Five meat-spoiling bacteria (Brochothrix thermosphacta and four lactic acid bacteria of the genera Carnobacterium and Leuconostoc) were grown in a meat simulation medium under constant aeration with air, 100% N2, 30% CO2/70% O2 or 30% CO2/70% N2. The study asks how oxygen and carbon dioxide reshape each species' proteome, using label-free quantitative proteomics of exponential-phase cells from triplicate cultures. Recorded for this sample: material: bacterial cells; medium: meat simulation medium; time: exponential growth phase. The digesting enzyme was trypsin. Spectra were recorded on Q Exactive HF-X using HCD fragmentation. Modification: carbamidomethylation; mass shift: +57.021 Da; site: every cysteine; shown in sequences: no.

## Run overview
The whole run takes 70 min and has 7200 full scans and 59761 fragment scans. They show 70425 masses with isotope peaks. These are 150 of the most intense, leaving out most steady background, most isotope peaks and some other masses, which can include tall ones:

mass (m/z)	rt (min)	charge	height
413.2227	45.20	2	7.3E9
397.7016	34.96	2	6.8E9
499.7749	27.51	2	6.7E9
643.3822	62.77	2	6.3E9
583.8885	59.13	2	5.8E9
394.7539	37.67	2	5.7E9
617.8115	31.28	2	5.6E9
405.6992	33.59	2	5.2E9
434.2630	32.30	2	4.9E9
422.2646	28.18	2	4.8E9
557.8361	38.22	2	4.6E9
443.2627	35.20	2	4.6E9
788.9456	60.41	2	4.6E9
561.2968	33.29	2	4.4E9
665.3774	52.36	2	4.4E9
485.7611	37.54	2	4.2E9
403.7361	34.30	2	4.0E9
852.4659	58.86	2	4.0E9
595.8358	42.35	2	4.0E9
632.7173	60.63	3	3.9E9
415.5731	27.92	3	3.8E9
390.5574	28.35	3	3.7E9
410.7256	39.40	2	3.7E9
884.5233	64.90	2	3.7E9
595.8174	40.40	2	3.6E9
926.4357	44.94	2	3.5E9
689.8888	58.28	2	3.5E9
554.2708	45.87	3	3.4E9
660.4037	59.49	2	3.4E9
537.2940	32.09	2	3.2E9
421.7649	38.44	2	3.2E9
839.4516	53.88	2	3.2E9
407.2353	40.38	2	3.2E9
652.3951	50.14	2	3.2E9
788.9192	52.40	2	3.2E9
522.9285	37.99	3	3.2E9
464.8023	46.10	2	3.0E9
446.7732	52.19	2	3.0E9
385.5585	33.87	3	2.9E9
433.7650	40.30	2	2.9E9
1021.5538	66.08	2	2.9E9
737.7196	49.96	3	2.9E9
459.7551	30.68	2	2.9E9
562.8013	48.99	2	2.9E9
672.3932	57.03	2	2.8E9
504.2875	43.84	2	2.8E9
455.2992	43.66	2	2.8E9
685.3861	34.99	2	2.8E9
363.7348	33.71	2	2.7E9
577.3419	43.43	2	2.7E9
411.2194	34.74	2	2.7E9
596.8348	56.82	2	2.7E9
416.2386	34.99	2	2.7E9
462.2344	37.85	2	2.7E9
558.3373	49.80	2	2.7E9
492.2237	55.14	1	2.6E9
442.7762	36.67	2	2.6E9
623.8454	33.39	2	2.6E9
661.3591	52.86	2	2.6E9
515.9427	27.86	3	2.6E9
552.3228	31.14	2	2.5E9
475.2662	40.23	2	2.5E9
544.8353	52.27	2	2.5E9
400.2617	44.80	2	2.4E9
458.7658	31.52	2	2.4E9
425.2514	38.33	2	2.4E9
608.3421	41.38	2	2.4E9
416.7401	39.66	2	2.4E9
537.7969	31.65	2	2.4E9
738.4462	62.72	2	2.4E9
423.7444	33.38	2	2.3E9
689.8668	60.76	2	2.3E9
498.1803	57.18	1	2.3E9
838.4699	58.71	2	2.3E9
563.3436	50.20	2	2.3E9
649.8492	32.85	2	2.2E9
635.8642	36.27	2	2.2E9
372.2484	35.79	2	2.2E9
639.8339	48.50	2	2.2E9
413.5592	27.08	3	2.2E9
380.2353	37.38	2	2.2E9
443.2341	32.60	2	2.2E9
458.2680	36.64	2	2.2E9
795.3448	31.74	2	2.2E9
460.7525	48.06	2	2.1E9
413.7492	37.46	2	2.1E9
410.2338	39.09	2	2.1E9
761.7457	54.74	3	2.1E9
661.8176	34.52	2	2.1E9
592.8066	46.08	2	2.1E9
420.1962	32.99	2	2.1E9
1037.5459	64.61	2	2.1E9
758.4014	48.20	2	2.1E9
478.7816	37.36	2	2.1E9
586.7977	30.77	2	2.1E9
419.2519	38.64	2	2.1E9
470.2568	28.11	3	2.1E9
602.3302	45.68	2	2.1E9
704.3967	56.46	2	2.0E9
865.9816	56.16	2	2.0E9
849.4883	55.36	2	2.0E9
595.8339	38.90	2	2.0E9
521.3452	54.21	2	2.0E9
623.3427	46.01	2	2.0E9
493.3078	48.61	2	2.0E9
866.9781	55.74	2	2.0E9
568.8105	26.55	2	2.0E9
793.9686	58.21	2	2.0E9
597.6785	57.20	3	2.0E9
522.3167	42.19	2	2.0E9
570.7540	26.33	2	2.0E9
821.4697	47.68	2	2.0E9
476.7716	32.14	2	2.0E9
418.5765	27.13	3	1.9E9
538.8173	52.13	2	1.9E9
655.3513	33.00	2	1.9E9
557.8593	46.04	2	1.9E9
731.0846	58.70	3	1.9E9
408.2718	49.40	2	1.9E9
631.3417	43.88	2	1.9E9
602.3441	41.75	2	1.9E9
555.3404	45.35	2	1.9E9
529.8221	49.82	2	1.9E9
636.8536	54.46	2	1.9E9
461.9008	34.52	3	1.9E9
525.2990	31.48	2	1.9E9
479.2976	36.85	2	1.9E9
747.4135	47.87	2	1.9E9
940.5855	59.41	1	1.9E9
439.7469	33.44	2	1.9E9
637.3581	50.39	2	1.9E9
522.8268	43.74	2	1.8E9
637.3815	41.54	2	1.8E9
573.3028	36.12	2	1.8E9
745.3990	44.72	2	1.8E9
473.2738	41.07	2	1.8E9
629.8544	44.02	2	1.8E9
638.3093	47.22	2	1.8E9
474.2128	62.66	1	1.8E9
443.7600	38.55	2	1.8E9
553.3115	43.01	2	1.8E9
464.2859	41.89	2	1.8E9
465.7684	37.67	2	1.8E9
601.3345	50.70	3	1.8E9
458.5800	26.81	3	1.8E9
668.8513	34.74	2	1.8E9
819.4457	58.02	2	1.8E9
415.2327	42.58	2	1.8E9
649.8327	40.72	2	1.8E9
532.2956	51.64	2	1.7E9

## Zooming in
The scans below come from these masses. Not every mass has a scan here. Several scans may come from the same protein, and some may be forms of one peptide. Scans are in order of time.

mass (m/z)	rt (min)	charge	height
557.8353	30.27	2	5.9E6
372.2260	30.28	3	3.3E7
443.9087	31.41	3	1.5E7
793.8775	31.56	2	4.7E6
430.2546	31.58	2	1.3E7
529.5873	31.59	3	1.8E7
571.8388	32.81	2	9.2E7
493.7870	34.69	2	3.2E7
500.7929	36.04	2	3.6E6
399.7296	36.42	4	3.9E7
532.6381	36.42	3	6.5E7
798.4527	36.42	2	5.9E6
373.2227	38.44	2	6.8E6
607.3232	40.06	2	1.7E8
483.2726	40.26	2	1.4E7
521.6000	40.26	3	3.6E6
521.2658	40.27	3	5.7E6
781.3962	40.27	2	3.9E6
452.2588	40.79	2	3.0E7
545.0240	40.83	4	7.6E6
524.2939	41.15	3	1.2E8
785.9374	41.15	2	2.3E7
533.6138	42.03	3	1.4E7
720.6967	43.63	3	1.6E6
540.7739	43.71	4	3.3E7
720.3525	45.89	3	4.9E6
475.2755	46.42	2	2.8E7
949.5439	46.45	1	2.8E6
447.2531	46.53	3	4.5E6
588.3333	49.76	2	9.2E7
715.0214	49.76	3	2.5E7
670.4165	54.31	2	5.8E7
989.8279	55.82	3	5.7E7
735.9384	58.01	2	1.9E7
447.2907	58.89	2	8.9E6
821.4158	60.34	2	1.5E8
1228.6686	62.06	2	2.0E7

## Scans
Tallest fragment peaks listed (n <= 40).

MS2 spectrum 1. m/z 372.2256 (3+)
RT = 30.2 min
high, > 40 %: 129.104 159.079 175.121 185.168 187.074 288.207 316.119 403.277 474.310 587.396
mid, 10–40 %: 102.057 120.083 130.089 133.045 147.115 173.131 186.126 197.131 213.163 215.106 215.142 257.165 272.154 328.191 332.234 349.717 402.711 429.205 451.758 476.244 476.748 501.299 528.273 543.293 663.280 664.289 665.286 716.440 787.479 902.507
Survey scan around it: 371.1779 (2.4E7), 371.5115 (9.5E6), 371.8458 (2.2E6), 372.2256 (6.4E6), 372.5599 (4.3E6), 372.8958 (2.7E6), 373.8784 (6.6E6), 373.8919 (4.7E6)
Sequences that fit:
* IVDAEIAAGKK: very high, 99%
Protein: Inositol 2-dehydrogenase/D-chiro-inositol 3-dehydrogenase (iolG, A0A2X0QQ73)
Ions assigned: 147.115 y1 | 332.234 y3 | 474.310 y5 | 587.396 y6 | 716.440 y7 | 787.479 y8 | 902.507 y9 | 451.758 y9²⁺ | 213.163 b2 | 328.191 b3 | 528.273 b5 | 129.104 y1-H2O | 130.089 y1-NH3 | 349.717 y7-H2O²⁺ | 185.168 a2 | 257.165 int(AGK) | 316.119 int(DAE) | 429.205 int(DAEI) | 102.057 imm(E)

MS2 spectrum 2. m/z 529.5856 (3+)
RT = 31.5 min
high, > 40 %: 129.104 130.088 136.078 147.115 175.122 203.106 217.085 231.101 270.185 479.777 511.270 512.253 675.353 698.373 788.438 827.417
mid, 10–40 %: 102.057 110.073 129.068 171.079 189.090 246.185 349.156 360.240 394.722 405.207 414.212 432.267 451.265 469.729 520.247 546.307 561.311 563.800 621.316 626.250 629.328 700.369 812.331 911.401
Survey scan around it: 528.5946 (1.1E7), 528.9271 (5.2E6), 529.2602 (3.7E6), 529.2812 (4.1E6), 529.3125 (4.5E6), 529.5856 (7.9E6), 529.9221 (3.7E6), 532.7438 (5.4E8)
Sequences that fit:
* TDEDAQNLAHAM[Oxidation]VR: high, 90%
Protein: Pyrimidine-nucleoside phosphorylase (deoA, A0A1D2K7Z8)
Ions assigned: 175.122 y1 | 629.328 y5 | 700.369 y6 | 563.800 y10²⁺ | 621.316 y11²⁺ | 217.085 b2 | 189.090 a2 | 102.057 imm(E) | 110.073 imm(H)

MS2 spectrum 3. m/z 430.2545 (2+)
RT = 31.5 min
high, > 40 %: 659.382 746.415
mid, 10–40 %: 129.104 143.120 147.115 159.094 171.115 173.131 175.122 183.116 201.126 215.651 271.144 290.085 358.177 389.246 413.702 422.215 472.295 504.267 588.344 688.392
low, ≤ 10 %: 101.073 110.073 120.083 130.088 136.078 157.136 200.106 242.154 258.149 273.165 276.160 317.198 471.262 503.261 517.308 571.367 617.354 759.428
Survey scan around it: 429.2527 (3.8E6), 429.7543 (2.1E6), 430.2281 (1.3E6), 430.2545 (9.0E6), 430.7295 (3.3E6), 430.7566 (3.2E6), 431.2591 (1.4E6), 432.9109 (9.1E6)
Sequences that fit:
* ISAAQIEK: very high, 99%
Protein: Putative HTH-type transcriptional regulator, MarR family (BTBSAS_50124, A0A2X0Q366)
Ions assigned: 147.115 y1 | 276.160 y2 | 389.246 y3 | 517.308 y4 | 588.344 y5 | 659.382 y6 | 746.415 y7 | 201.126 b2 | 471.262 b5 | 129.104 y1-H2O | 130.088 y1-NH3 | 258.149 y2-H2O | 183.116 b2-H2O | 173.131 a2 | 200.106 int(AQ) | 242.154 int(QI) | 271.144 int(AAQ) | 358.177 int(SAAQ) | 101.073 imm(Q)

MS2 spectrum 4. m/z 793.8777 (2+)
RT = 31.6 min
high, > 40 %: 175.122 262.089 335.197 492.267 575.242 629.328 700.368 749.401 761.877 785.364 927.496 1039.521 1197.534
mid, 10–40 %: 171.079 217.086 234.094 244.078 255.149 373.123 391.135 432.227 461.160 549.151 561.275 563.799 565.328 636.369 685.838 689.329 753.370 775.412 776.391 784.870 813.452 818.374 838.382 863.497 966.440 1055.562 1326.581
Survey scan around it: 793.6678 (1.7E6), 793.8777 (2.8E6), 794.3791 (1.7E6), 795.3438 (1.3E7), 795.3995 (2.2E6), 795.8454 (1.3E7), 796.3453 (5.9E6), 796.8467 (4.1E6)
Same neutral mass as scan 2, at another charge and at about the same time. Shared peaks include scan 2's b2, y1, y5, y6 and y10²⁺.
Sequences that fit:
* TDEDAQNLAHAM[Oxidation]VR: very high, 99%
Protein: Pyrimidine-nucleoside phosphorylase (deoA, A0A1D2K7Z8)
Ions assigned: 175.122 y1 | 492.267 y4 | 629.328 y5 | 700.368 y6 | 813.452 y7 | 927.496 y8 | 1055.562 y9 | 563.799 y10²⁺ | 685.838 y12²⁺ | 217.086 b2 | 461.160 b4 | 565.328 y5-CH4SO | 636.369 y6-CH4SO | 863.497 y8-CH4SO | 761.877 precursor-CH4SO²⁺ | 784.870 precursor-H2O²⁺ | 785.364 precursor-NH3²⁺

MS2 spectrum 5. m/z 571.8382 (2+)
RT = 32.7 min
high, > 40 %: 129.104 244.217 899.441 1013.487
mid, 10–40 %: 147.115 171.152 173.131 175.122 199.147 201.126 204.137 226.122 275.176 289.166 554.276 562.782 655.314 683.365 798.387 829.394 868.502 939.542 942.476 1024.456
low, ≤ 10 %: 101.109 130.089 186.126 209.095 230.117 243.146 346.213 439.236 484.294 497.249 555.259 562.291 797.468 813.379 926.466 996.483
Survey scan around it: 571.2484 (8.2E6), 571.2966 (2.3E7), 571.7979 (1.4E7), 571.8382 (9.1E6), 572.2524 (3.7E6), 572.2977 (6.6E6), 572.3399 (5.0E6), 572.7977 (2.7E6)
Sequences that fit:
* RIVDAEIAAGK: high, 90%
Protein: Inositol 2-dehydrogenase/D-chiro-inositol 3-dehydrogenase (iolG, A0A2X0QQ73)
Ions assigned: 147.115 y1 | 204.137 y2 | 275.176 y3 | 346.213 y4 | 484.294 b4 | 797.468 b7 | 868.502 b8 | 939.542 b9 | 129.104 y1-H2O | 130.089 y1-NH3 | 186.126 y2-H2O | 101.109 imm(K)
Probable co-eluting peptide: KNTDLMTYR [z=2] - 175.122 y1 | 439.236 y3 | 683.365 y5 | 899.441 y7 | 1013.487 y8

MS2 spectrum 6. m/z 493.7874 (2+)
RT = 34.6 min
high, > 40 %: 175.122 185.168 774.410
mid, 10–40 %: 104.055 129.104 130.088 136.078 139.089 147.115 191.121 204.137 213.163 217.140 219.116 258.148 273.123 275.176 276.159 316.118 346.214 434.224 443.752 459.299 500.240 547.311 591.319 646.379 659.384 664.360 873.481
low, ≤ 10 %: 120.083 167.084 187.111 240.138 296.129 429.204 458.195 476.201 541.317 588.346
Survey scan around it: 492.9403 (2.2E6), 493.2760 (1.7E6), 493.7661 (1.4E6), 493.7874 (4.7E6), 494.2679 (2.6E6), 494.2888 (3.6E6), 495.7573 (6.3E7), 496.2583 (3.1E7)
Relative to scan 1, the neutral mass is about 128.09 Da lighter. Recurring here: that scan's b2 and y1. Moved by the same mass: scan 1's y3 to 204.137 (y2 here), y5 to 346.214 (y4 here), y6 to 459.299 (y5 here), y7 to 588.346 (y6 here), y8 to 659.384 (y7 here).
Sequences that fit:
* IVDAEIAAGK: very high, 99%
Protein: Inositol 2-dehydrogenase/D-chiro-inositol 3-dehydrogenase (iolG, A0A2X0QQ73)
Ions assigned: 147.115 y1 | 204.137 y2 | 275.176 y3 | 346.214 y4 | 459.299 y5 | 588.346 y6 | 659.384 y7 | 774.410 y8 | 873.481 y9 | 213.163 b2 | 129.104 y1-H2O | 130.088 y1-NH3 | 187.111 y2-NH3 | 258.148 y3-NH3 | 185.168 a2 | 316.118 int(DAE) | 429.204 int(DAEI)

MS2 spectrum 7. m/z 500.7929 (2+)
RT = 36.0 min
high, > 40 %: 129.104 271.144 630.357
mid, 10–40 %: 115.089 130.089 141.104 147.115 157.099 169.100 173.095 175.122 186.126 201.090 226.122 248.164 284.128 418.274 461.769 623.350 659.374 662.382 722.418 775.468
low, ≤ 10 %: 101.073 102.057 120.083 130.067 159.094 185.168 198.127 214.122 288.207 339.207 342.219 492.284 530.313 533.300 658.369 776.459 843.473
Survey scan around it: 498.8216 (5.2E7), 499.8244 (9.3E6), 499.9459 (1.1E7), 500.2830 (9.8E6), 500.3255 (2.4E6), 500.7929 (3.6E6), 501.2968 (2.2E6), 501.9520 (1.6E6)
Sequences that fit:
* PQIATLETK: very high, 98%
Protein: Inositol 2-dehydrogenase/D-chiro-inositol 3-dehydrogenase (iolG, A0A2X0QQ73)
Ions assigned: 147.115 y1 | 248.164 y2 | 662.382 y6 | 775.468 y7 | 226.122 b2 | 339.207 b3 | 129.104 y1-H2O | 130.089 y1-NH3 | 198.127 a2 | 492.284 precursor-NH3²⁺ | 101.073 imm(Q) | 102.057 imm(E)

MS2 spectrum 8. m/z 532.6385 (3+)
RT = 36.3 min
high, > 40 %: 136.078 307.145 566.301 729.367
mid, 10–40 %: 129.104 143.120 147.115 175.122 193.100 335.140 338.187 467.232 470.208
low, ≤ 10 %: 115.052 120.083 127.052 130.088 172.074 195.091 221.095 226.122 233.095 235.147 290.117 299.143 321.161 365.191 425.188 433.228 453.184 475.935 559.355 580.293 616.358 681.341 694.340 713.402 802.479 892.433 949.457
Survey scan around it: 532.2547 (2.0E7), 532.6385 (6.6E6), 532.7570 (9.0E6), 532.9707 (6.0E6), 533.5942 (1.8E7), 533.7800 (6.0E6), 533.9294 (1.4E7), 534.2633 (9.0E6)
Sequences that fit:
* GLGHTGGTIDKLEAVK: high, 90%
Protein: Pyrimidine-nucleoside phosphorylase (deoA, A0A1D2K7Z8)
Ions assigned: 147.115 y1 | 559.355 y5 | 802.479 y7 | 616.358 y12²⁺ | 713.402 y14²⁺ | 475.935 y14³⁺ | 580.293 b7 | 681.341 b8 | 129.104 y1-H2O | 130.088 y1-NH3 | 143.120 a2
Probable co-eluting peptide: GGGYYVEYR [z=2] - 115.052 b2 | 172.074 b3 | 175.122 y1 | 335.140 b4 | 338.187 y2 | 467.232 y3 | 566.301 y4 | 729.367 y5 | 892.433 y6 | 949.457 y7

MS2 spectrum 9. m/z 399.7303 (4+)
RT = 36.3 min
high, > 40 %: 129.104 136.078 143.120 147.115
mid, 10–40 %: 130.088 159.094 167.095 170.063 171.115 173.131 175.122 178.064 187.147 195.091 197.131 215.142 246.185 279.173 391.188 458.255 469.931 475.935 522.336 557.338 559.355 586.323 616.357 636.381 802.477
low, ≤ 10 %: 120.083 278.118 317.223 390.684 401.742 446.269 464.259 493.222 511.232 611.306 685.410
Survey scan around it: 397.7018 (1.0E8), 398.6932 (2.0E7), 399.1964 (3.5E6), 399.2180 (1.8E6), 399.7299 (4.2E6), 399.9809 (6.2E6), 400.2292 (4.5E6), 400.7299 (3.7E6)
Same neutral mass as scan 8, in a different charge state and at about the same time. Recurring here: that scan's y1, y5, y7, y12²⁺ and y14³⁺.
Sequences that fit:
* GLGHTGGTIDKLEAVK: very high, 99%
Protein: Pyrimidine-nucleoside phosphorylase (deoA, A0A1D2K7Z8)
Ions assigned: 147.115 y1 | 246.185 y2 | 317.223 y3 | 446.269 y4 | 559.355 y5 | 802.477 y7 | 401.742 y7²⁺ | 616.357 y12²⁺ | 475.935 y14³⁺ | 171.115 b2 | 129.104 y1-H2O | 130.088 y1-NH3 | 143.120 a2

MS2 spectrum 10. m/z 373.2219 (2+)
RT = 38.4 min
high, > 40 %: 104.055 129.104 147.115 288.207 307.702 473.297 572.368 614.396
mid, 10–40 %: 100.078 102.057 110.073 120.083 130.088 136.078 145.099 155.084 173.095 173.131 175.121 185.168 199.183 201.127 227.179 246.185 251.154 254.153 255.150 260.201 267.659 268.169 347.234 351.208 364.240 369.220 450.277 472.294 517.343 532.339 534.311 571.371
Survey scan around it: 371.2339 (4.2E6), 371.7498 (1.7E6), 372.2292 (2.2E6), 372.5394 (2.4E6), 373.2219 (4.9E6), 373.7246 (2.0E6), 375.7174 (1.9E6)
Sequences that fit:
* MPGLTVK: high, 95%
Protein: Putative HTH-type transcriptional regulator, MarR family (BTBSAS_50124, A0A2X0Q366)
Ions assigned: 147.115 y1 | 246.185 y2 | 347.234 y3 | 517.343 y5 | 614.396 y6 | 307.702 y6²⁺ | 129.104 y1-H2O | 130.088 y1-NH3 | 268.169 int(PGL) | 369.220 int(PGLT) | 104.055 imm(M)

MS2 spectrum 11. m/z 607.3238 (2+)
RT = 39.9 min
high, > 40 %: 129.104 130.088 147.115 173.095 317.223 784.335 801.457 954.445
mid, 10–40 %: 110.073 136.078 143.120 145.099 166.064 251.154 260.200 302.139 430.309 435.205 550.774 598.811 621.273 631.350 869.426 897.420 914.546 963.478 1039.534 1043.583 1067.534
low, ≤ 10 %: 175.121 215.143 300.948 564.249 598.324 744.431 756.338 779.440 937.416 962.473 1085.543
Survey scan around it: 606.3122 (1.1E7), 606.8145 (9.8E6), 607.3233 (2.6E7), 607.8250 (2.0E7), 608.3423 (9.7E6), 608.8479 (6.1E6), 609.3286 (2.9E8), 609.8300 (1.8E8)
Sequences that fit:
* RYDEGYLGLK: very high, 99%
Protein: Inositol 2-dehydrogenase/D-chiro-inositol 3-dehydrogenase (iolG, A0A2X0QQ73)
Ions assigned: 147.115 y1 | 260.200 y2 | 317.223 y3 | 430.309 y4 | 779.440 y7 | 435.205 b3 | 564.249 b4 | 621.273 b5 | 784.335 b6 | 897.420 b7 | 954.445 b8 | 1067.534 b9 | 129.104 y1-H2O | 130.088 y1-NH3 | 1039.534 y9-H2O | 937.416 b8-NH3 | 756.338 a6 | 869.426 a7 | 598.811 precursor-NH3²⁺ | 136.078 imm(Y)

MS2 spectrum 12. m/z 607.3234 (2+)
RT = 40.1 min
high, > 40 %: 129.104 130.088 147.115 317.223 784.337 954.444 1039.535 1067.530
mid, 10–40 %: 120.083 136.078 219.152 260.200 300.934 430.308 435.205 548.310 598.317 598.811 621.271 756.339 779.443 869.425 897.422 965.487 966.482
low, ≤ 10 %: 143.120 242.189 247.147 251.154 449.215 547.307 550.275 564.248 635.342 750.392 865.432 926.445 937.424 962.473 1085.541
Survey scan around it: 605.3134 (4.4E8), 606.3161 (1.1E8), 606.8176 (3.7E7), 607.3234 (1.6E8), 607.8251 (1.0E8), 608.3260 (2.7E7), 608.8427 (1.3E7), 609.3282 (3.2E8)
Same precursor as scan 11 and at about the same time. Shared peaks include that scan's b7, b8, b9, y1, y2, y3, y4 and y7.
Sequences that fit:
* RYDEGYLGLK: very high, 99%
Protein: Inositol 2-dehydrogenase/D-chiro-inositol 3-dehydrogenase (iolG, A0A2X0QQ73)
Ions assigned: 147.115 y1 | 260.200 y2 | 317.223 y3 | 430.308 y4 | 779.443 y7 | 435.205 b3 | 564.248 b4 | 621.271 b5 | 784.337 b6 | 897.422 b7 | 449.215 b7²⁺ | 954.444 b8 | 1067.530 b9 | 129.104 y1-H2O | 130.088 y1-NH3 | 242.189 y2-H2O | 937.424 b8-NH3 | 756.339 a6 | 869.425 a7 | 926.445 a8 | 1039.535 a9 | 598.317 precursor-H2O²⁺ | 598.811 precursor-NH3²⁺ | 136.078 imm(Y)

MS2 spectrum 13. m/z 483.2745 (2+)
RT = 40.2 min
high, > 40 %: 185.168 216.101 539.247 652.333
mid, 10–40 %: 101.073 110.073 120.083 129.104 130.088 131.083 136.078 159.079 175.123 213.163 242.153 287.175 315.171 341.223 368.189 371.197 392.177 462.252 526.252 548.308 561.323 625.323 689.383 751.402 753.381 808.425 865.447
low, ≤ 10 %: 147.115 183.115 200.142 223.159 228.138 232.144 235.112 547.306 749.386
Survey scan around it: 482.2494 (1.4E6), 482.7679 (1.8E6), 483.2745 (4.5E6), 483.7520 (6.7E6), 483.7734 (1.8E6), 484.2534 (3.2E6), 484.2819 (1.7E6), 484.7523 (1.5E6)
Sequences that fit:
* LVQVGFM[Oxidation]R: high, 90%
Protein: Inositol 2-dehydrogenase/D-chiro-inositol 3-dehydrogenase (iolG, A0A2X0QQ73)
Ions assigned: 175.123 y1 | 526.252 y4 | 625.323 y5 | 753.381 y6 | 213.163 b2 | 341.223 b3 | 462.252 y4-CH4SO | 561.323 y5-CH4SO | 689.383 y6-CH4SO | 185.168 a2 | 101.073 imm(Q) | 120.083 imm(F)

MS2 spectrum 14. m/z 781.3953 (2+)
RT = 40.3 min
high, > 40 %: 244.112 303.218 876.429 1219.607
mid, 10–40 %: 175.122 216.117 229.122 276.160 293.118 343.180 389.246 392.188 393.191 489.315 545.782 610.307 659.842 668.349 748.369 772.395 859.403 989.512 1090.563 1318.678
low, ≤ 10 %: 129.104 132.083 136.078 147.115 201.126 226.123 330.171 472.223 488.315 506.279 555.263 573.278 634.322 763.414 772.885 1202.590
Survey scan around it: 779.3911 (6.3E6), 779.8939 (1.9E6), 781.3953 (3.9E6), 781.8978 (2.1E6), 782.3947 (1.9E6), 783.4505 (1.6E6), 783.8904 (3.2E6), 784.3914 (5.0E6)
Sequences that fit:
* GWVETIQNSEDKR: very high, 99%
Protein: Putative HTH-type transcriptional regulator, MarR family (BTBSAS_50124, A0A2X0Q366)
Ions assigned: 175.122 y1 | 303.218 y2 | 634.322 y5 | 748.369 y6 | 876.429 y7 | 989.512 y8 | 1090.563 y9 | 545.782 y9²⁺ | 1219.607 y10 | 610.307 y10²⁺ | 1318.678 y11 | 659.842 y11²⁺ | 244.112 b2 | 343.180 b3 | 472.223 b4 | 573.278 b5 | 859.403 y7-NH3 | 1202.590 y10-NH3 | 555.263 b5-H2O | 668.349 b6-H2O | 216.117 a2 | 772.395 precursor-H2O²⁺ | 772.885 precursor-NH3²⁺ | 201.126 int(VE-CO) | 229.122 int(VE) | 330.171 int(VET)

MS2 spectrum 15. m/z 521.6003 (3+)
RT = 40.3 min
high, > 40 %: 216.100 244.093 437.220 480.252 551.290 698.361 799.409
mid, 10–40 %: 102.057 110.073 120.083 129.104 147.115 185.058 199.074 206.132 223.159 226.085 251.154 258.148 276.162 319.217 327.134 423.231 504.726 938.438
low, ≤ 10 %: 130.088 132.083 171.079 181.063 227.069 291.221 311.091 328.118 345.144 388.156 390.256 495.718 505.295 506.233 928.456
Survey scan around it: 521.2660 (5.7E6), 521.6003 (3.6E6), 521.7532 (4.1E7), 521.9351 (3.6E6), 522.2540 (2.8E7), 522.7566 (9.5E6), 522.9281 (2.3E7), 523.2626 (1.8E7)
Sequences that fit:
* GWVETIQNSEDKR isolated at M+1: very low, 20%
* IWM[Oxidation]GENLPISEEK isolated at M+1: very low, 10%
* something else: moderate, 70%
The fragments do not clearly separate these candidates.
Protein: Putative HTH-type transcriptional regulator, MarR family (BTBSAS_50124, A0A2X0Q366), if the peptide is right
Ions assigned (first sequence): 928.456 b8

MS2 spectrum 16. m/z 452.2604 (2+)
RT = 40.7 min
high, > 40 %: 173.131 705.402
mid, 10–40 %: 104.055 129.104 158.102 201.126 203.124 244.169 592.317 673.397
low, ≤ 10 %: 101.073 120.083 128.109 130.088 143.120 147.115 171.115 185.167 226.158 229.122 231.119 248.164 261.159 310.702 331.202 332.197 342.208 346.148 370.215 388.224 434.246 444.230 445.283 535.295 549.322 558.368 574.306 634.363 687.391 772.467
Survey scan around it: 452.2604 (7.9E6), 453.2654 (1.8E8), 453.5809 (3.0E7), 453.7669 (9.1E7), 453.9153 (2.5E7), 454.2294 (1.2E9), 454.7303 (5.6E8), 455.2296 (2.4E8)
Sequences that fit:
* MVDIIANK: very high, 99%
Protein: Pyrimidine-nucleoside phosphorylase (deoA, A0A1D2K7Z8)
Ions assigned: 147.115 y1 | 261.159 y2 | 332.197 y3 | 445.283 y4 | 558.368 y5 | 673.397 y6 | 772.467 y7 | 231.119 b2 | 346.148 b3 | 129.104 y1-H2O | 130.088 y1-NH3 | 203.124 a2 | 342.208 int(DII) | 104.055 imm(M)
Probable co-eluting peptide: LIHGQVATVWTK [z=3] - 248.164 y2 | 434.246 y3 | 549.322 b5 | 634.363 y5 | 705.402 y6

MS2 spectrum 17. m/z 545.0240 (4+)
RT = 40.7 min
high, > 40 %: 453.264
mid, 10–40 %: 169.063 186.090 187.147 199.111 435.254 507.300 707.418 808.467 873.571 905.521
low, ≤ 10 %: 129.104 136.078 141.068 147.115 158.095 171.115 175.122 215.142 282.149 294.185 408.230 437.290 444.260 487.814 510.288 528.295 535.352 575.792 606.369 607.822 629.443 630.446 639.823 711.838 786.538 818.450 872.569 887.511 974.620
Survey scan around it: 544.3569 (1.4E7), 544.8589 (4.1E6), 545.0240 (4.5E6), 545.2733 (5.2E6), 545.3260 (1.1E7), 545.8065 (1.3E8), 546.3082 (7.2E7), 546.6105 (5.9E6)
Sequences that fit: none found

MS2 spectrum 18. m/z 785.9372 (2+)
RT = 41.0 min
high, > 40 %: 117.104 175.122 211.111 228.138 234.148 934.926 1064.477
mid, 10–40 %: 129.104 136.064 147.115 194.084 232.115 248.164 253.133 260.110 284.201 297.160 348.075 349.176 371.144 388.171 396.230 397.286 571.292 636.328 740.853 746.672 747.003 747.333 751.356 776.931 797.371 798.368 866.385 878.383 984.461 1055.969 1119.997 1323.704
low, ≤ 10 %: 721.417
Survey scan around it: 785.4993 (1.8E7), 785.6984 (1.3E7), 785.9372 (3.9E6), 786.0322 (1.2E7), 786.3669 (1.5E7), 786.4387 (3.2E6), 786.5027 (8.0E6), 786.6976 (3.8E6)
Sequences that fit:
* EGLRDPQIATLETK: high, 90%
Protein: Inositol 2-dehydrogenase/D-chiro-inositol 3-dehydrogenase (iolG, A0A2X0QQ73)
Ions assigned: 147.115 y1 | 248.164 y2 | 721.417 y13²⁺ | 571.292 b5 | 1323.704 b12 | 129.104 y1-H2O | 776.931 precursor-H2O²⁺
Probable co-eluting peptide: VQCVLCDSREEIDDSSIDSK [z=3] - 228.138 b2 | 234.148 y2 | 349.176 y3 | 388.171 b3 | 636.328 y6 | 751.356 y7 | 866.385 y8

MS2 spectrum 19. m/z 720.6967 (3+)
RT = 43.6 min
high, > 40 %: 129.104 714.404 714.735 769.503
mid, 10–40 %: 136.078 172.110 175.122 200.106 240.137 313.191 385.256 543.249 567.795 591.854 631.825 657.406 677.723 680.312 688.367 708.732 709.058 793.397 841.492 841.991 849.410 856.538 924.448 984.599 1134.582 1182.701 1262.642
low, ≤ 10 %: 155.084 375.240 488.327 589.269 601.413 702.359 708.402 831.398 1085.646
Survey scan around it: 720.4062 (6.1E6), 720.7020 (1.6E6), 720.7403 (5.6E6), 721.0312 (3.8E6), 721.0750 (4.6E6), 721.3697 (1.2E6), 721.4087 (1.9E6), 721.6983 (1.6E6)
Sequences that fit:
* QAIDNNEIGAPLMLHCAHR: very high, 99%
Protein: Inositol 2-dehydrogenase/D-chiro-inositol 3-dehydrogenase (iolG, A0A2X0QQ73)
Ions assigned: 175.122 y1 | 543.249 y4 | 680.312 y5 | 793.397 y6 | 1134.582 y9 | 567.795 y9²⁺ | 1262.642 y11 | 631.825 y11²⁺ | 688.367 y12²⁺ | 924.448 y16²⁺ | 200.106 b2 | 313.191 b3 | 172.110 a2
Probable co-eluting peptide: EGYKELEKPTQSPALILSR [z=3] - 375.240 y3 | 488.327 y4 | 601.413 y5 | 769.503 y7 | 849.410 b7 | 856.538 y8 | 984.599 y9 | 1085.646 y10 | 1182.701 y11

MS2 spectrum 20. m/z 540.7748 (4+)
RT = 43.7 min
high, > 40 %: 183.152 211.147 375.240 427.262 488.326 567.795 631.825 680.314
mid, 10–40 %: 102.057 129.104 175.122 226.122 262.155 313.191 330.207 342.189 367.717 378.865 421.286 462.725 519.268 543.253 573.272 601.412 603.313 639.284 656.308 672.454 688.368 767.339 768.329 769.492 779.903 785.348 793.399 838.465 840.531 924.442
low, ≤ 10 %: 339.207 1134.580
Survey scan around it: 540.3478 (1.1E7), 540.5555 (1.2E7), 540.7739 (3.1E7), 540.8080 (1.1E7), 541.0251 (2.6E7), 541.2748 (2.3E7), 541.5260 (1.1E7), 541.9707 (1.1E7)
The same neutral mass as scan 19, in a different charge state and at about the same time. The peaks in common include that scan's y1, y4, y5, y6, y9, y9²⁺, y11²⁺ and y12²⁺.
Sequences that fit:
* QAIDNNEIGAPLMLHCAHR: very high, 99%
Protein: Inositol 2-dehydrogenase/D-chiro-inositol 3-dehydrogenase (iolG, A0A2X0QQ73)
Ions assigned: 175.122 y1 | 543.253 y4 | 680.314 y5 | 793.399 y6 | 924.442 y7 | 462.725 y7²⁺ | 519.268 y8²⁺ | 1134.580 y9 | 567.795 y9²⁺ | 378.865 y9³⁺ | 603.313 y10²⁺ | 631.825 y11²⁺ | 688.368 y12²⁺ | 313.191 b3 | 656.308 b6 | 785.348 b7 | 639.284 b6-NH3 | 767.339 b7-H2O | 768.329 b7-NH3 | 183.152 int(PL-CO) | 211.147 int(PL) | 226.122 int(GAP) | 339.207 int(IGAP) | 342.189 int(PLM) | 102.057 imm(E)

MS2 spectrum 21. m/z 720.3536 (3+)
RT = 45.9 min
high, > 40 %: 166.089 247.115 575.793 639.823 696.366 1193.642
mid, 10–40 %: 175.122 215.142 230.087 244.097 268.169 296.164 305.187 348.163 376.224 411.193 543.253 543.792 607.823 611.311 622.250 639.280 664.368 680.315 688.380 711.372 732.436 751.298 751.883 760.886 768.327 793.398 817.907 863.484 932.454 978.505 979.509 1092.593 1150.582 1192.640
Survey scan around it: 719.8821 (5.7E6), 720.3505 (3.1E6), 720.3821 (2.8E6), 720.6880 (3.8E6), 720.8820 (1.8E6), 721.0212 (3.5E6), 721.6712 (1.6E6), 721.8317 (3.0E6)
Relative to scan 19, the neutral mass is about 1.03 Da lighter. The peaks in common include that scan's y1, y4, y5 and y6.
Sequences that fit:
* [Gln->pyro-Glu]-QAIDNNEIGAPLM[Oxidation]LHCAHR: very high, 99%
Protein: Inositol 2-dehydrogenase/D-chiro-inositol 3-dehydrogenase (iolG, A0A2X0QQ73)
Ions assigned: 175.122 y1 | 543.253 y4 | 680.315 y5 | 793.398 y6 | 1150.582 y9 | 575.793 y9²⁺ | 611.311 y10²⁺ | 639.823 y11²⁺ | 696.366 y12²⁺ | 760.886 y13²⁺ | 817.907 y14²⁺ | 932.454 y16²⁺ | 296.164 b3 | 411.193 b4 | 639.280 b6 | 768.327 b7 | 543.792 y9-CH4SO²⁺ | 607.823 y11-CH4SO²⁺ | 664.368 y12-CH4SO²⁺ | 751.883 y13-H2O²⁺ | 622.250 b6-NH3 | 751.298 b7-NH3 | 268.169 a3 | 244.097 int(NE)
Probable co-eluting peptide: VM[Oxidation]TLDMGTVVAGTK [z=2] - 247.115 b2 | 305.187 y3 | 348.163 b3 | 376.224 y4 | 732.436 y8 | 863.484 y9 | 978.505 y10 | 1192.640 y12

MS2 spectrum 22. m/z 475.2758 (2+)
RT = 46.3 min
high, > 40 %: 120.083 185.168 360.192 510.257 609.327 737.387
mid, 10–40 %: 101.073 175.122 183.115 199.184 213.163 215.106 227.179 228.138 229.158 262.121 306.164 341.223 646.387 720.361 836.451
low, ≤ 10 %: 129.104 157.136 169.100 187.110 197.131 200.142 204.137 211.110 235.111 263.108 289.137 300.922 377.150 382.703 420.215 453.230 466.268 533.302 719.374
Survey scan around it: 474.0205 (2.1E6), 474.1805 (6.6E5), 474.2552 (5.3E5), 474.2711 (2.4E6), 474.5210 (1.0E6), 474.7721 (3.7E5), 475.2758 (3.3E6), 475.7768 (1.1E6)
Relative to scan 13, the neutral mass is about 16.00 Da lighter. The peaks in common include that scan's b2, b3 and y1. Moved by the same mass: that scan's y4 to 510.257, y5 to 609.327, y6 to 737.387.
Sequences that fit:
* LVQVGFMR: very high, 99%
Protein: Inositol 2-dehydrogenase/D-chiro-inositol 3-dehydrogenase (iolG, A0A2X0QQ73)
Ions assigned: 175.122 y1 | 306.164 y2 | 453.230 y3 | 510.257 y4 | 609.327 y5 | 737.387 y6 | 836.451 y7 | 213.163 b2 | 341.223 b3 | 289.137 y2-NH3 | 720.361 y6-NH3 | 185.168 a2 | 466.268 precursor-H2O²⁺ | 200.142 int(VQ-CO) | 228.138 int(VQ) | 101.073 imm(Q) | 120.083 imm(F)

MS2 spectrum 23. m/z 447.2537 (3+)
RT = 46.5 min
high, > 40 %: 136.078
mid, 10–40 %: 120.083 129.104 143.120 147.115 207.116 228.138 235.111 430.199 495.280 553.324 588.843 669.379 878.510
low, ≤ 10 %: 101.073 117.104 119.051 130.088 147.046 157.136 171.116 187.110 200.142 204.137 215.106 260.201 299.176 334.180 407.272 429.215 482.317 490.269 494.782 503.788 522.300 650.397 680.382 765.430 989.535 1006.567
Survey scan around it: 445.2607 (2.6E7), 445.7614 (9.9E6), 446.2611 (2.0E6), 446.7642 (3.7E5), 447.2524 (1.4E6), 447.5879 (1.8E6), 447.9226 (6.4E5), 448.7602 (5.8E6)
Sequences that fit:
* YAVQIDKDFLK: very high, 99%
Protein: Putative HTH-type transcriptional regulator, MarR family (BTBSAS_50124, A0A2X0Q366)
Ions assigned: 147.115 y1 | 260.201 y2 | 407.272 y3 | 204.137 y3²⁺ | 522.300 y4 | 650.397 y5 | 765.430 y6 | 878.510 y7 | 1006.567 y8 | 503.788 y8²⁺ | 553.324 y9²⁺ | 588.843 y10²⁺ | 235.111 b2 | 334.180 b3 | 129.104 y1-H2O | 130.088 y1-NH3 | 989.535 y8-NH3 | 494.782 y8-H2O²⁺ | 495.280 y8-NH3²⁺ | 207.116 a2 | 143.120 int(AV-CO) | 171.116 int(AV) | 200.142 int(VQ-CO) | 228.138 int(VQ) | 299.176 int(AVQ) | 101.073 imm(Q) | 120.083 imm(F) | 136.078 imm(Y)

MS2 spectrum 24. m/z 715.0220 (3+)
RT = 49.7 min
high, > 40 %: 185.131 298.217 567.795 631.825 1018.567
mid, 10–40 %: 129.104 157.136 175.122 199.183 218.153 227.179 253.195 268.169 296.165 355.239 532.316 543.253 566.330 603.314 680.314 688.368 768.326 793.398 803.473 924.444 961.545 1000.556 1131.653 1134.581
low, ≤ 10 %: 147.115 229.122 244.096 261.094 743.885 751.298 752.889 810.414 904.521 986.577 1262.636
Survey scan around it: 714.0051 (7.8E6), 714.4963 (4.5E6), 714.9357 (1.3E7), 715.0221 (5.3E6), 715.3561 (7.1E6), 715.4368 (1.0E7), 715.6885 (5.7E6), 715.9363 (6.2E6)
Compared with scan 21, the neutral mass is about 15.99 Da lighter. The peaks in common include that scan's b3, b7, y1, y4, y5 and y6. Shifted by that mass, divided by the ion's charge: that scan's y9 to 1134.581, y9²⁺ to 567.795, y10²⁺ to 603.314, y11²⁺ to 631.825, y12²⁺ to 688.368.
Sequences that fit:
* [Gln->pyro-Glu]-QAIDNNEIGAPLMLHCAHR: very high, 99%
Protein: Inositol 2-dehydrogenase/D-chiro-inositol 3-dehydrogenase (iolG, A0A2X0QQ73)
Ions assigned: 175.122 y1 | 543.253 y4 | 680.314 y5 | 793.398 y6 | 924.444 y7 | 1134.581 y9 | 567.795 y9²⁺ | 603.314 y10²⁺ | 1262.636 y11 | 631.825 y11²⁺ | 688.368 y12²⁺ | 752.889 y13²⁺ | 296.165 b3 | 768.326 b7 | 743.885 y13-H2O²⁺ | 751.298 b7-NH3 | 268.169 a3

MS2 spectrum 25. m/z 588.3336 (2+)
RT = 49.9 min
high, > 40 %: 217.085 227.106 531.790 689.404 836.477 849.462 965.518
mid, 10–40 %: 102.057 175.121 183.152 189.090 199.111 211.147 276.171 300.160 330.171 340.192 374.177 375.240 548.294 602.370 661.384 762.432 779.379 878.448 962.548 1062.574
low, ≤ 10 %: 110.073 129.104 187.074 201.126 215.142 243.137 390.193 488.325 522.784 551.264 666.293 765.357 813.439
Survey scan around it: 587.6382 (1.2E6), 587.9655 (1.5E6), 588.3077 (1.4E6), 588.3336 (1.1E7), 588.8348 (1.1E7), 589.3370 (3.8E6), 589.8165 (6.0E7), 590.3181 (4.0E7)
Sequences that fit:
* LPEFSNIVTR: very high, 99%
Protein: Inositol 2-dehydrogenase/D-chiro-inositol 3-dehydrogenase (iolG, A0A2X0QQ73)
Ions assigned: 175.121 y1 | 276.171 y2 | 375.240 y3 | 488.325 y4 | 602.370 y5 | 689.404 y6 | 836.477 y7 | 965.518 y8 | 1062.574 y9 | 531.790 y9²⁺ | 211.147 b2 | 340.192 b3 | 522.784 y9-H2O²⁺ | 183.152 a2 | 199.111 int(PE-CO) | 201.126 int(VT) | 227.106 int(PE) | 374.177 int(PEF) | 102.057 imm(E)

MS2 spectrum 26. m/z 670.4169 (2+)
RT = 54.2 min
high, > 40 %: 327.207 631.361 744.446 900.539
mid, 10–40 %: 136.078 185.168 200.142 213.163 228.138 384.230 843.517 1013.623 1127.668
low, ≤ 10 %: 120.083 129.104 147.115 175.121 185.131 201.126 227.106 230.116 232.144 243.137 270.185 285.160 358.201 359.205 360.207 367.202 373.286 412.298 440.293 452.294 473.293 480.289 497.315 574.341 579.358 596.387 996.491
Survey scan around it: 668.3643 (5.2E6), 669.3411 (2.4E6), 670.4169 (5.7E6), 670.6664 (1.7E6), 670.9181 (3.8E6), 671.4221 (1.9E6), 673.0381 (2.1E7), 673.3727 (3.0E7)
Sequences that fit:
* VLNIGVIGTGAIGR: very high, 99%
Protein: Inositol 2-dehydrogenase/D-chiro-inositol 3-dehydrogenase (iolG, A0A2X0QQ73)
Ions assigned: 175.121 y1 | 232.144 y2 | 473.293 y5 | 574.341 y6 | 631.361 y7 | 744.446 y8 | 843.517 y9 | 900.539 y10 | 1013.623 y11 | 1127.668 y12 | 213.163 b2 | 327.207 b3 | 440.293 b4 | 497.315 b5 | 596.387 b6 | 480.289 b5-NH3 | 579.358 b6-NH3 | 185.168 a2 | 412.298 a4 | 185.131 int(AI) | 200.142 int(LN-CO) | 228.138 int(LN) | 230.116 int(TGA) | 270.185 int(IGV) | 285.160 int(NIG) | 384.230 int(NIGV)

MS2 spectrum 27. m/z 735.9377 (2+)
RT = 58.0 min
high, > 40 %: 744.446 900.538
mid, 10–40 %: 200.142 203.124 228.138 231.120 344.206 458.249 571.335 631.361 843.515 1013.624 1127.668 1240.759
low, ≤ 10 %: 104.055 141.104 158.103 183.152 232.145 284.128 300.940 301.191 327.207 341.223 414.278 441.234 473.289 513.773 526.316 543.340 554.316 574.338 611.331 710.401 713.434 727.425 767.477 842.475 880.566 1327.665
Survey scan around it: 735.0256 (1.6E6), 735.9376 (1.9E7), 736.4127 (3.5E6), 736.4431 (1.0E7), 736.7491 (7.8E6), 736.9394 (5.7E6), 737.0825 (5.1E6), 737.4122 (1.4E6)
Relative to scan 26, the neutral mass is about 131.04 Da heavier. Recurring here: that scan's y5, y6, y7, y8, y9, y10, y11 and y12. Moved by the same mass: that scan's b2 to 344.206 (b3 here), b3 to 458.249 (b4 here), b4 to 571.335 (b5 here), b6 to 727.425 (b7 here).
Sequences that fit:
* MVLNIGVIGTGAIGR: very high, 99%
Protein: Inositol 2-dehydrogenase/D-chiro-inositol 3-dehydrogenase (iolG, A0A2X0QQ73)
Ions assigned: 232.145 y2 | 473.289 y5 | 574.338 y6 | 631.361 y7 | 744.446 y8 | 843.515 y9 | 900.538 y10 | 1013.624 y11 | 1127.668 y12 | 1240.759 y13 | 231.120 b2 | 344.206 b3 | 458.249 b4 | 571.335 b5 | 727.425 b7 | 611.331 b6-NH3 | 710.401 b7-NH3 | 203.124 a2 | 543.340 a5 | 200.142 int(LN-CO) | 228.138 int(LN) | 327.207 int(VLN) | 341.223 int(LNI) | 104.055 imm(M)

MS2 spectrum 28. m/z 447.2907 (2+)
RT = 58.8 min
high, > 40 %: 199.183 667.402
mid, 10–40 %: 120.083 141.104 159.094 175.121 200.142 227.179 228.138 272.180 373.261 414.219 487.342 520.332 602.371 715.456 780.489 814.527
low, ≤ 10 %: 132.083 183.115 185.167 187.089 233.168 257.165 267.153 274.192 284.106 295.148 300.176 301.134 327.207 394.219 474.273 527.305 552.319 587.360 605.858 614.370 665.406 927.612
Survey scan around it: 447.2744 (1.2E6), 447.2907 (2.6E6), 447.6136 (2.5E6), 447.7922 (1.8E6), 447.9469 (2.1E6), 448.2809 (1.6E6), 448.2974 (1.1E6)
Sequences that fit:
* ILFFVVR: very high, 99%
Protein: Putative HTH-type transcriptional regulator, MarR family (BTBSAS_50124, A0A2X0Q366)
Ions assigned: 175.121 y1 | 274.192 y2 | 373.261 y3 | 520.332 y4 | 667.402 y5 | 780.489 y6 | 227.179 b2 | 257.165 y2-NH3 | 199.183 a2 | 267.153 int(FF-CO) | 295.148 int(FF) | 394.219 int(FFV) | 120.083 imm(F)
Probable co-eluting peptide: LWNLVLDALRK [z=3] - 300.176 b2 | 414.219 b3 | 487.342 y4 | 527.305 b4 | 602.371 y5 | 715.456 y6 | 814.527 y7 | 927.612 y8

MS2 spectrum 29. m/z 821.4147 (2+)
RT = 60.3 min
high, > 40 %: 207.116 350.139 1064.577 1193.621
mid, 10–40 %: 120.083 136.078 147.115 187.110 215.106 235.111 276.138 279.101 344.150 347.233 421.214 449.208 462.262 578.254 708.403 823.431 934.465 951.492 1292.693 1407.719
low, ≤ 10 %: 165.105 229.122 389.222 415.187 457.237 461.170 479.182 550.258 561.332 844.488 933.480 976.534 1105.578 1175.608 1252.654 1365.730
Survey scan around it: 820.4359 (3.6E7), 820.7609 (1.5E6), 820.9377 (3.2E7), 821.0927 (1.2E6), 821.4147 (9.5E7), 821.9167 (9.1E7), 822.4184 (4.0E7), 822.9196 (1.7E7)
Sequences that fit:
* AYDVELQDFVDSIK: very high, 99%
Protein: Inositol 2-dehydrogenase/D-chiro-inositol 3-dehydrogenase (iolG, A0A2X0QQ73)
Ions assigned: 147.115 y1 | 347.233 y3 | 462.262 y4 | 561.332 y5 | 708.403 y6 | 823.431 y7 | 951.492 y8 | 1064.577 y9 | 1193.621 y10 | 1292.693 y11 | 1407.719 y12 | 235.111 b2 | 350.139 b3 | 449.208 b4 | 578.254 b5 | 933.480 y8-H2O | 934.465 y8-NH3 | 1175.608 y10-H2O | 207.116 a2 | 421.214 a4 | 550.258 a5 | 187.110 int(DV-CO) | 215.106 int(DV) | 229.122 int(VE) | 279.101 int(YD) | 344.150 int(DVE) | 457.237 int(DVEL) | 120.083 imm(F) | 136.078 imm(Y)

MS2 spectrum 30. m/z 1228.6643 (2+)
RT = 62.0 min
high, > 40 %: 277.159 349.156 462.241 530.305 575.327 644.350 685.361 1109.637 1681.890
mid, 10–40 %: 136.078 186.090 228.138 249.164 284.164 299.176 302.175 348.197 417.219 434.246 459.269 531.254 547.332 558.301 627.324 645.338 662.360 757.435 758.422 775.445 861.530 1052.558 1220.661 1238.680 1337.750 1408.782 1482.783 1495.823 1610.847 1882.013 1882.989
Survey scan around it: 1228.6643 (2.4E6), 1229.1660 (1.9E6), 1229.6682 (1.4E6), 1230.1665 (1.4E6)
Sequences that fit:
* IYANISIADSAVEPTLIHSIVTE: very high, 99%
Protein: Pyrimidine-nucleoside phosphorylase (deoA, A0A1D2K7Z8)
Ions assigned: 685.361 y6 | 1109.637 y10 | 1238.680 y11 | 1337.750 y12 | 1408.782 y13 | 1495.823 y14 | 1610.847 y15 | 1681.890 y16 | 1882.013 y18 | 277.159 b2 | 348.197 b3 | 462.241 b4 | 575.327 b5 | 662.360 b6 | 775.445 b7 | 1220.661 y11-H2O | 558.301 b5-NH3 | 644.350 b6-H2O | 645.338 b6-NH3 | 757.435 b7-H2O | 758.422 b7-NH3 | 249.164 a2 | 434.246 a4 | 547.332 a5 | 186.090 int(AN) | 228.138 int(NI) | 299.176 int(ANI) | 349.156 int(YAN) | 136.078 imm(Y)

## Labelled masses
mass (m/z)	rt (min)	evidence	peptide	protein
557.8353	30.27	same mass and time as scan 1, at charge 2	IVDAEIAAGKK	iolG
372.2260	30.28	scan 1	IVDAEIAAGKK	iolG
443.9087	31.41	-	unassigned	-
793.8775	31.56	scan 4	TDEDAQNLAHAM[Oxidation]VR	deoA
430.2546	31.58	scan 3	ISAAQIEK	Putative HTH-type transcriptional regulator, MarR family (A0A2X0Q366)
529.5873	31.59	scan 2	TDEDAQNLAHAM[Oxidation]VR	deoA
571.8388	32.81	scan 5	RIVDAEIAAGK	iolG
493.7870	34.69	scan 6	IVDAEIAAGK	iolG
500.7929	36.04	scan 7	PQIATLETK	iolG
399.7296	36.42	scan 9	GLGHTGGTIDKLEAVK	deoA
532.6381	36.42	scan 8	GLGHTGGTIDKLEAVK	deoA
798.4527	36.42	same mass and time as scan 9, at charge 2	GLGHTGGTIDKLEAVK	deoA
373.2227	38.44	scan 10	MPGLTVK	Putative HTH-type transcriptional regulator, MarR family (A0A2X0Q366)
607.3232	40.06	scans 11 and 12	RYDEGYLGLK	iolG
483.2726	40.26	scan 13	LVQVGFM[Oxidation]R	iolG
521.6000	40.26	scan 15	GWVETIQNSEDKR isolated at M+1 (only a guess)	Putative HTH-type transcriptional regulator, MarR family (A0A2X0Q366), if the peptide is right
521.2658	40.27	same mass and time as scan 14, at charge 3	GWVETIQNSEDKR	Putative HTH-type transcriptional regulator, MarR family (A0A2X0Q366)
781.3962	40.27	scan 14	GWVETIQNSEDKR	Putative HTH-type transcriptional regulator, MarR family (A0A2X0Q366)
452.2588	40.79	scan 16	MVDIIANK	deoA
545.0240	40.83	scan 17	unassigned	-
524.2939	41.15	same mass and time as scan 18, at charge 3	EGLRDPQIATLETK	iolG
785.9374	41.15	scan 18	EGLRDPQIATLETK	iolG
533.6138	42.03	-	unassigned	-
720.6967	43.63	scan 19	QAIDNNEIGAPLMLHCAHR	iolG
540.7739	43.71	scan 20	QAIDNNEIGAPLMLHCAHR	iolG
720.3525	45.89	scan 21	[Gln->pyro-Glu]-QAIDNNEIGAPLM[Oxidation]LHCAHR	iolG
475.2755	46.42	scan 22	LVQVGFMR	iolG
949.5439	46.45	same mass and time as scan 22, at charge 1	LVQVGFMR	iolG
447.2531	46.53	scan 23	YAVQIDKDFLK	Putative HTH-type transcriptional regulator, MarR family (A0A2X0Q366)
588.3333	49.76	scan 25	LPEFSNIVTR	iolG
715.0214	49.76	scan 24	[Gln->pyro-Glu]-QAIDNNEIGAPLMLHCAHR	iolG
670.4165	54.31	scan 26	VLNIGVIGTGAIGR	iolG
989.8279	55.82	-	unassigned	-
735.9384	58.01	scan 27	MVLNIGVIGTGAIGR	iolG
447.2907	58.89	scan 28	ILFFVVR	Putative HTH-type transcriptional regulator, MarR family (A0A2X0Q366)
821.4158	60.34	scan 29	AYDVELQDFVDSIK	iolG
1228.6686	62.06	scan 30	IYANISIADSAVEPTLIHSIVTE	deoA

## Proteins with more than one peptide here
- Scans 1, 5, 6, 7, 11, 12, 13, 18, 19, 20, 21, 22, 24, 25, 26, 27 and 29: 12 peptides of Inositol 2-dehydrogenase/D-chiro-inositol 3-dehydrogenase (iolG, A0A2X0QQ73). These scans cover residues 1-15, 108-156, 205-218, 250-259 and 279-292 of its 337 residues.
- Scans 2, 4, 8, 9, 16 and 30: 4 peptides of Pyrimidine-nucleoside phosphorylase (deoA, A0A1D2K7Z8). These scans cover residues 3-10, 113-128, 210-223 and 411-433 of its 433 residues.
- Scans 3, 10, 14, 23 and 28: 5 peptides of Putative HTH-type transcriptional regulator, MarR family (BTBSAS_50124, A0A2X0Q366). These scans cover residues 45-58, 82-94, 111-118 and 141-151 of its 154 residues. Scan 15 may belong here too.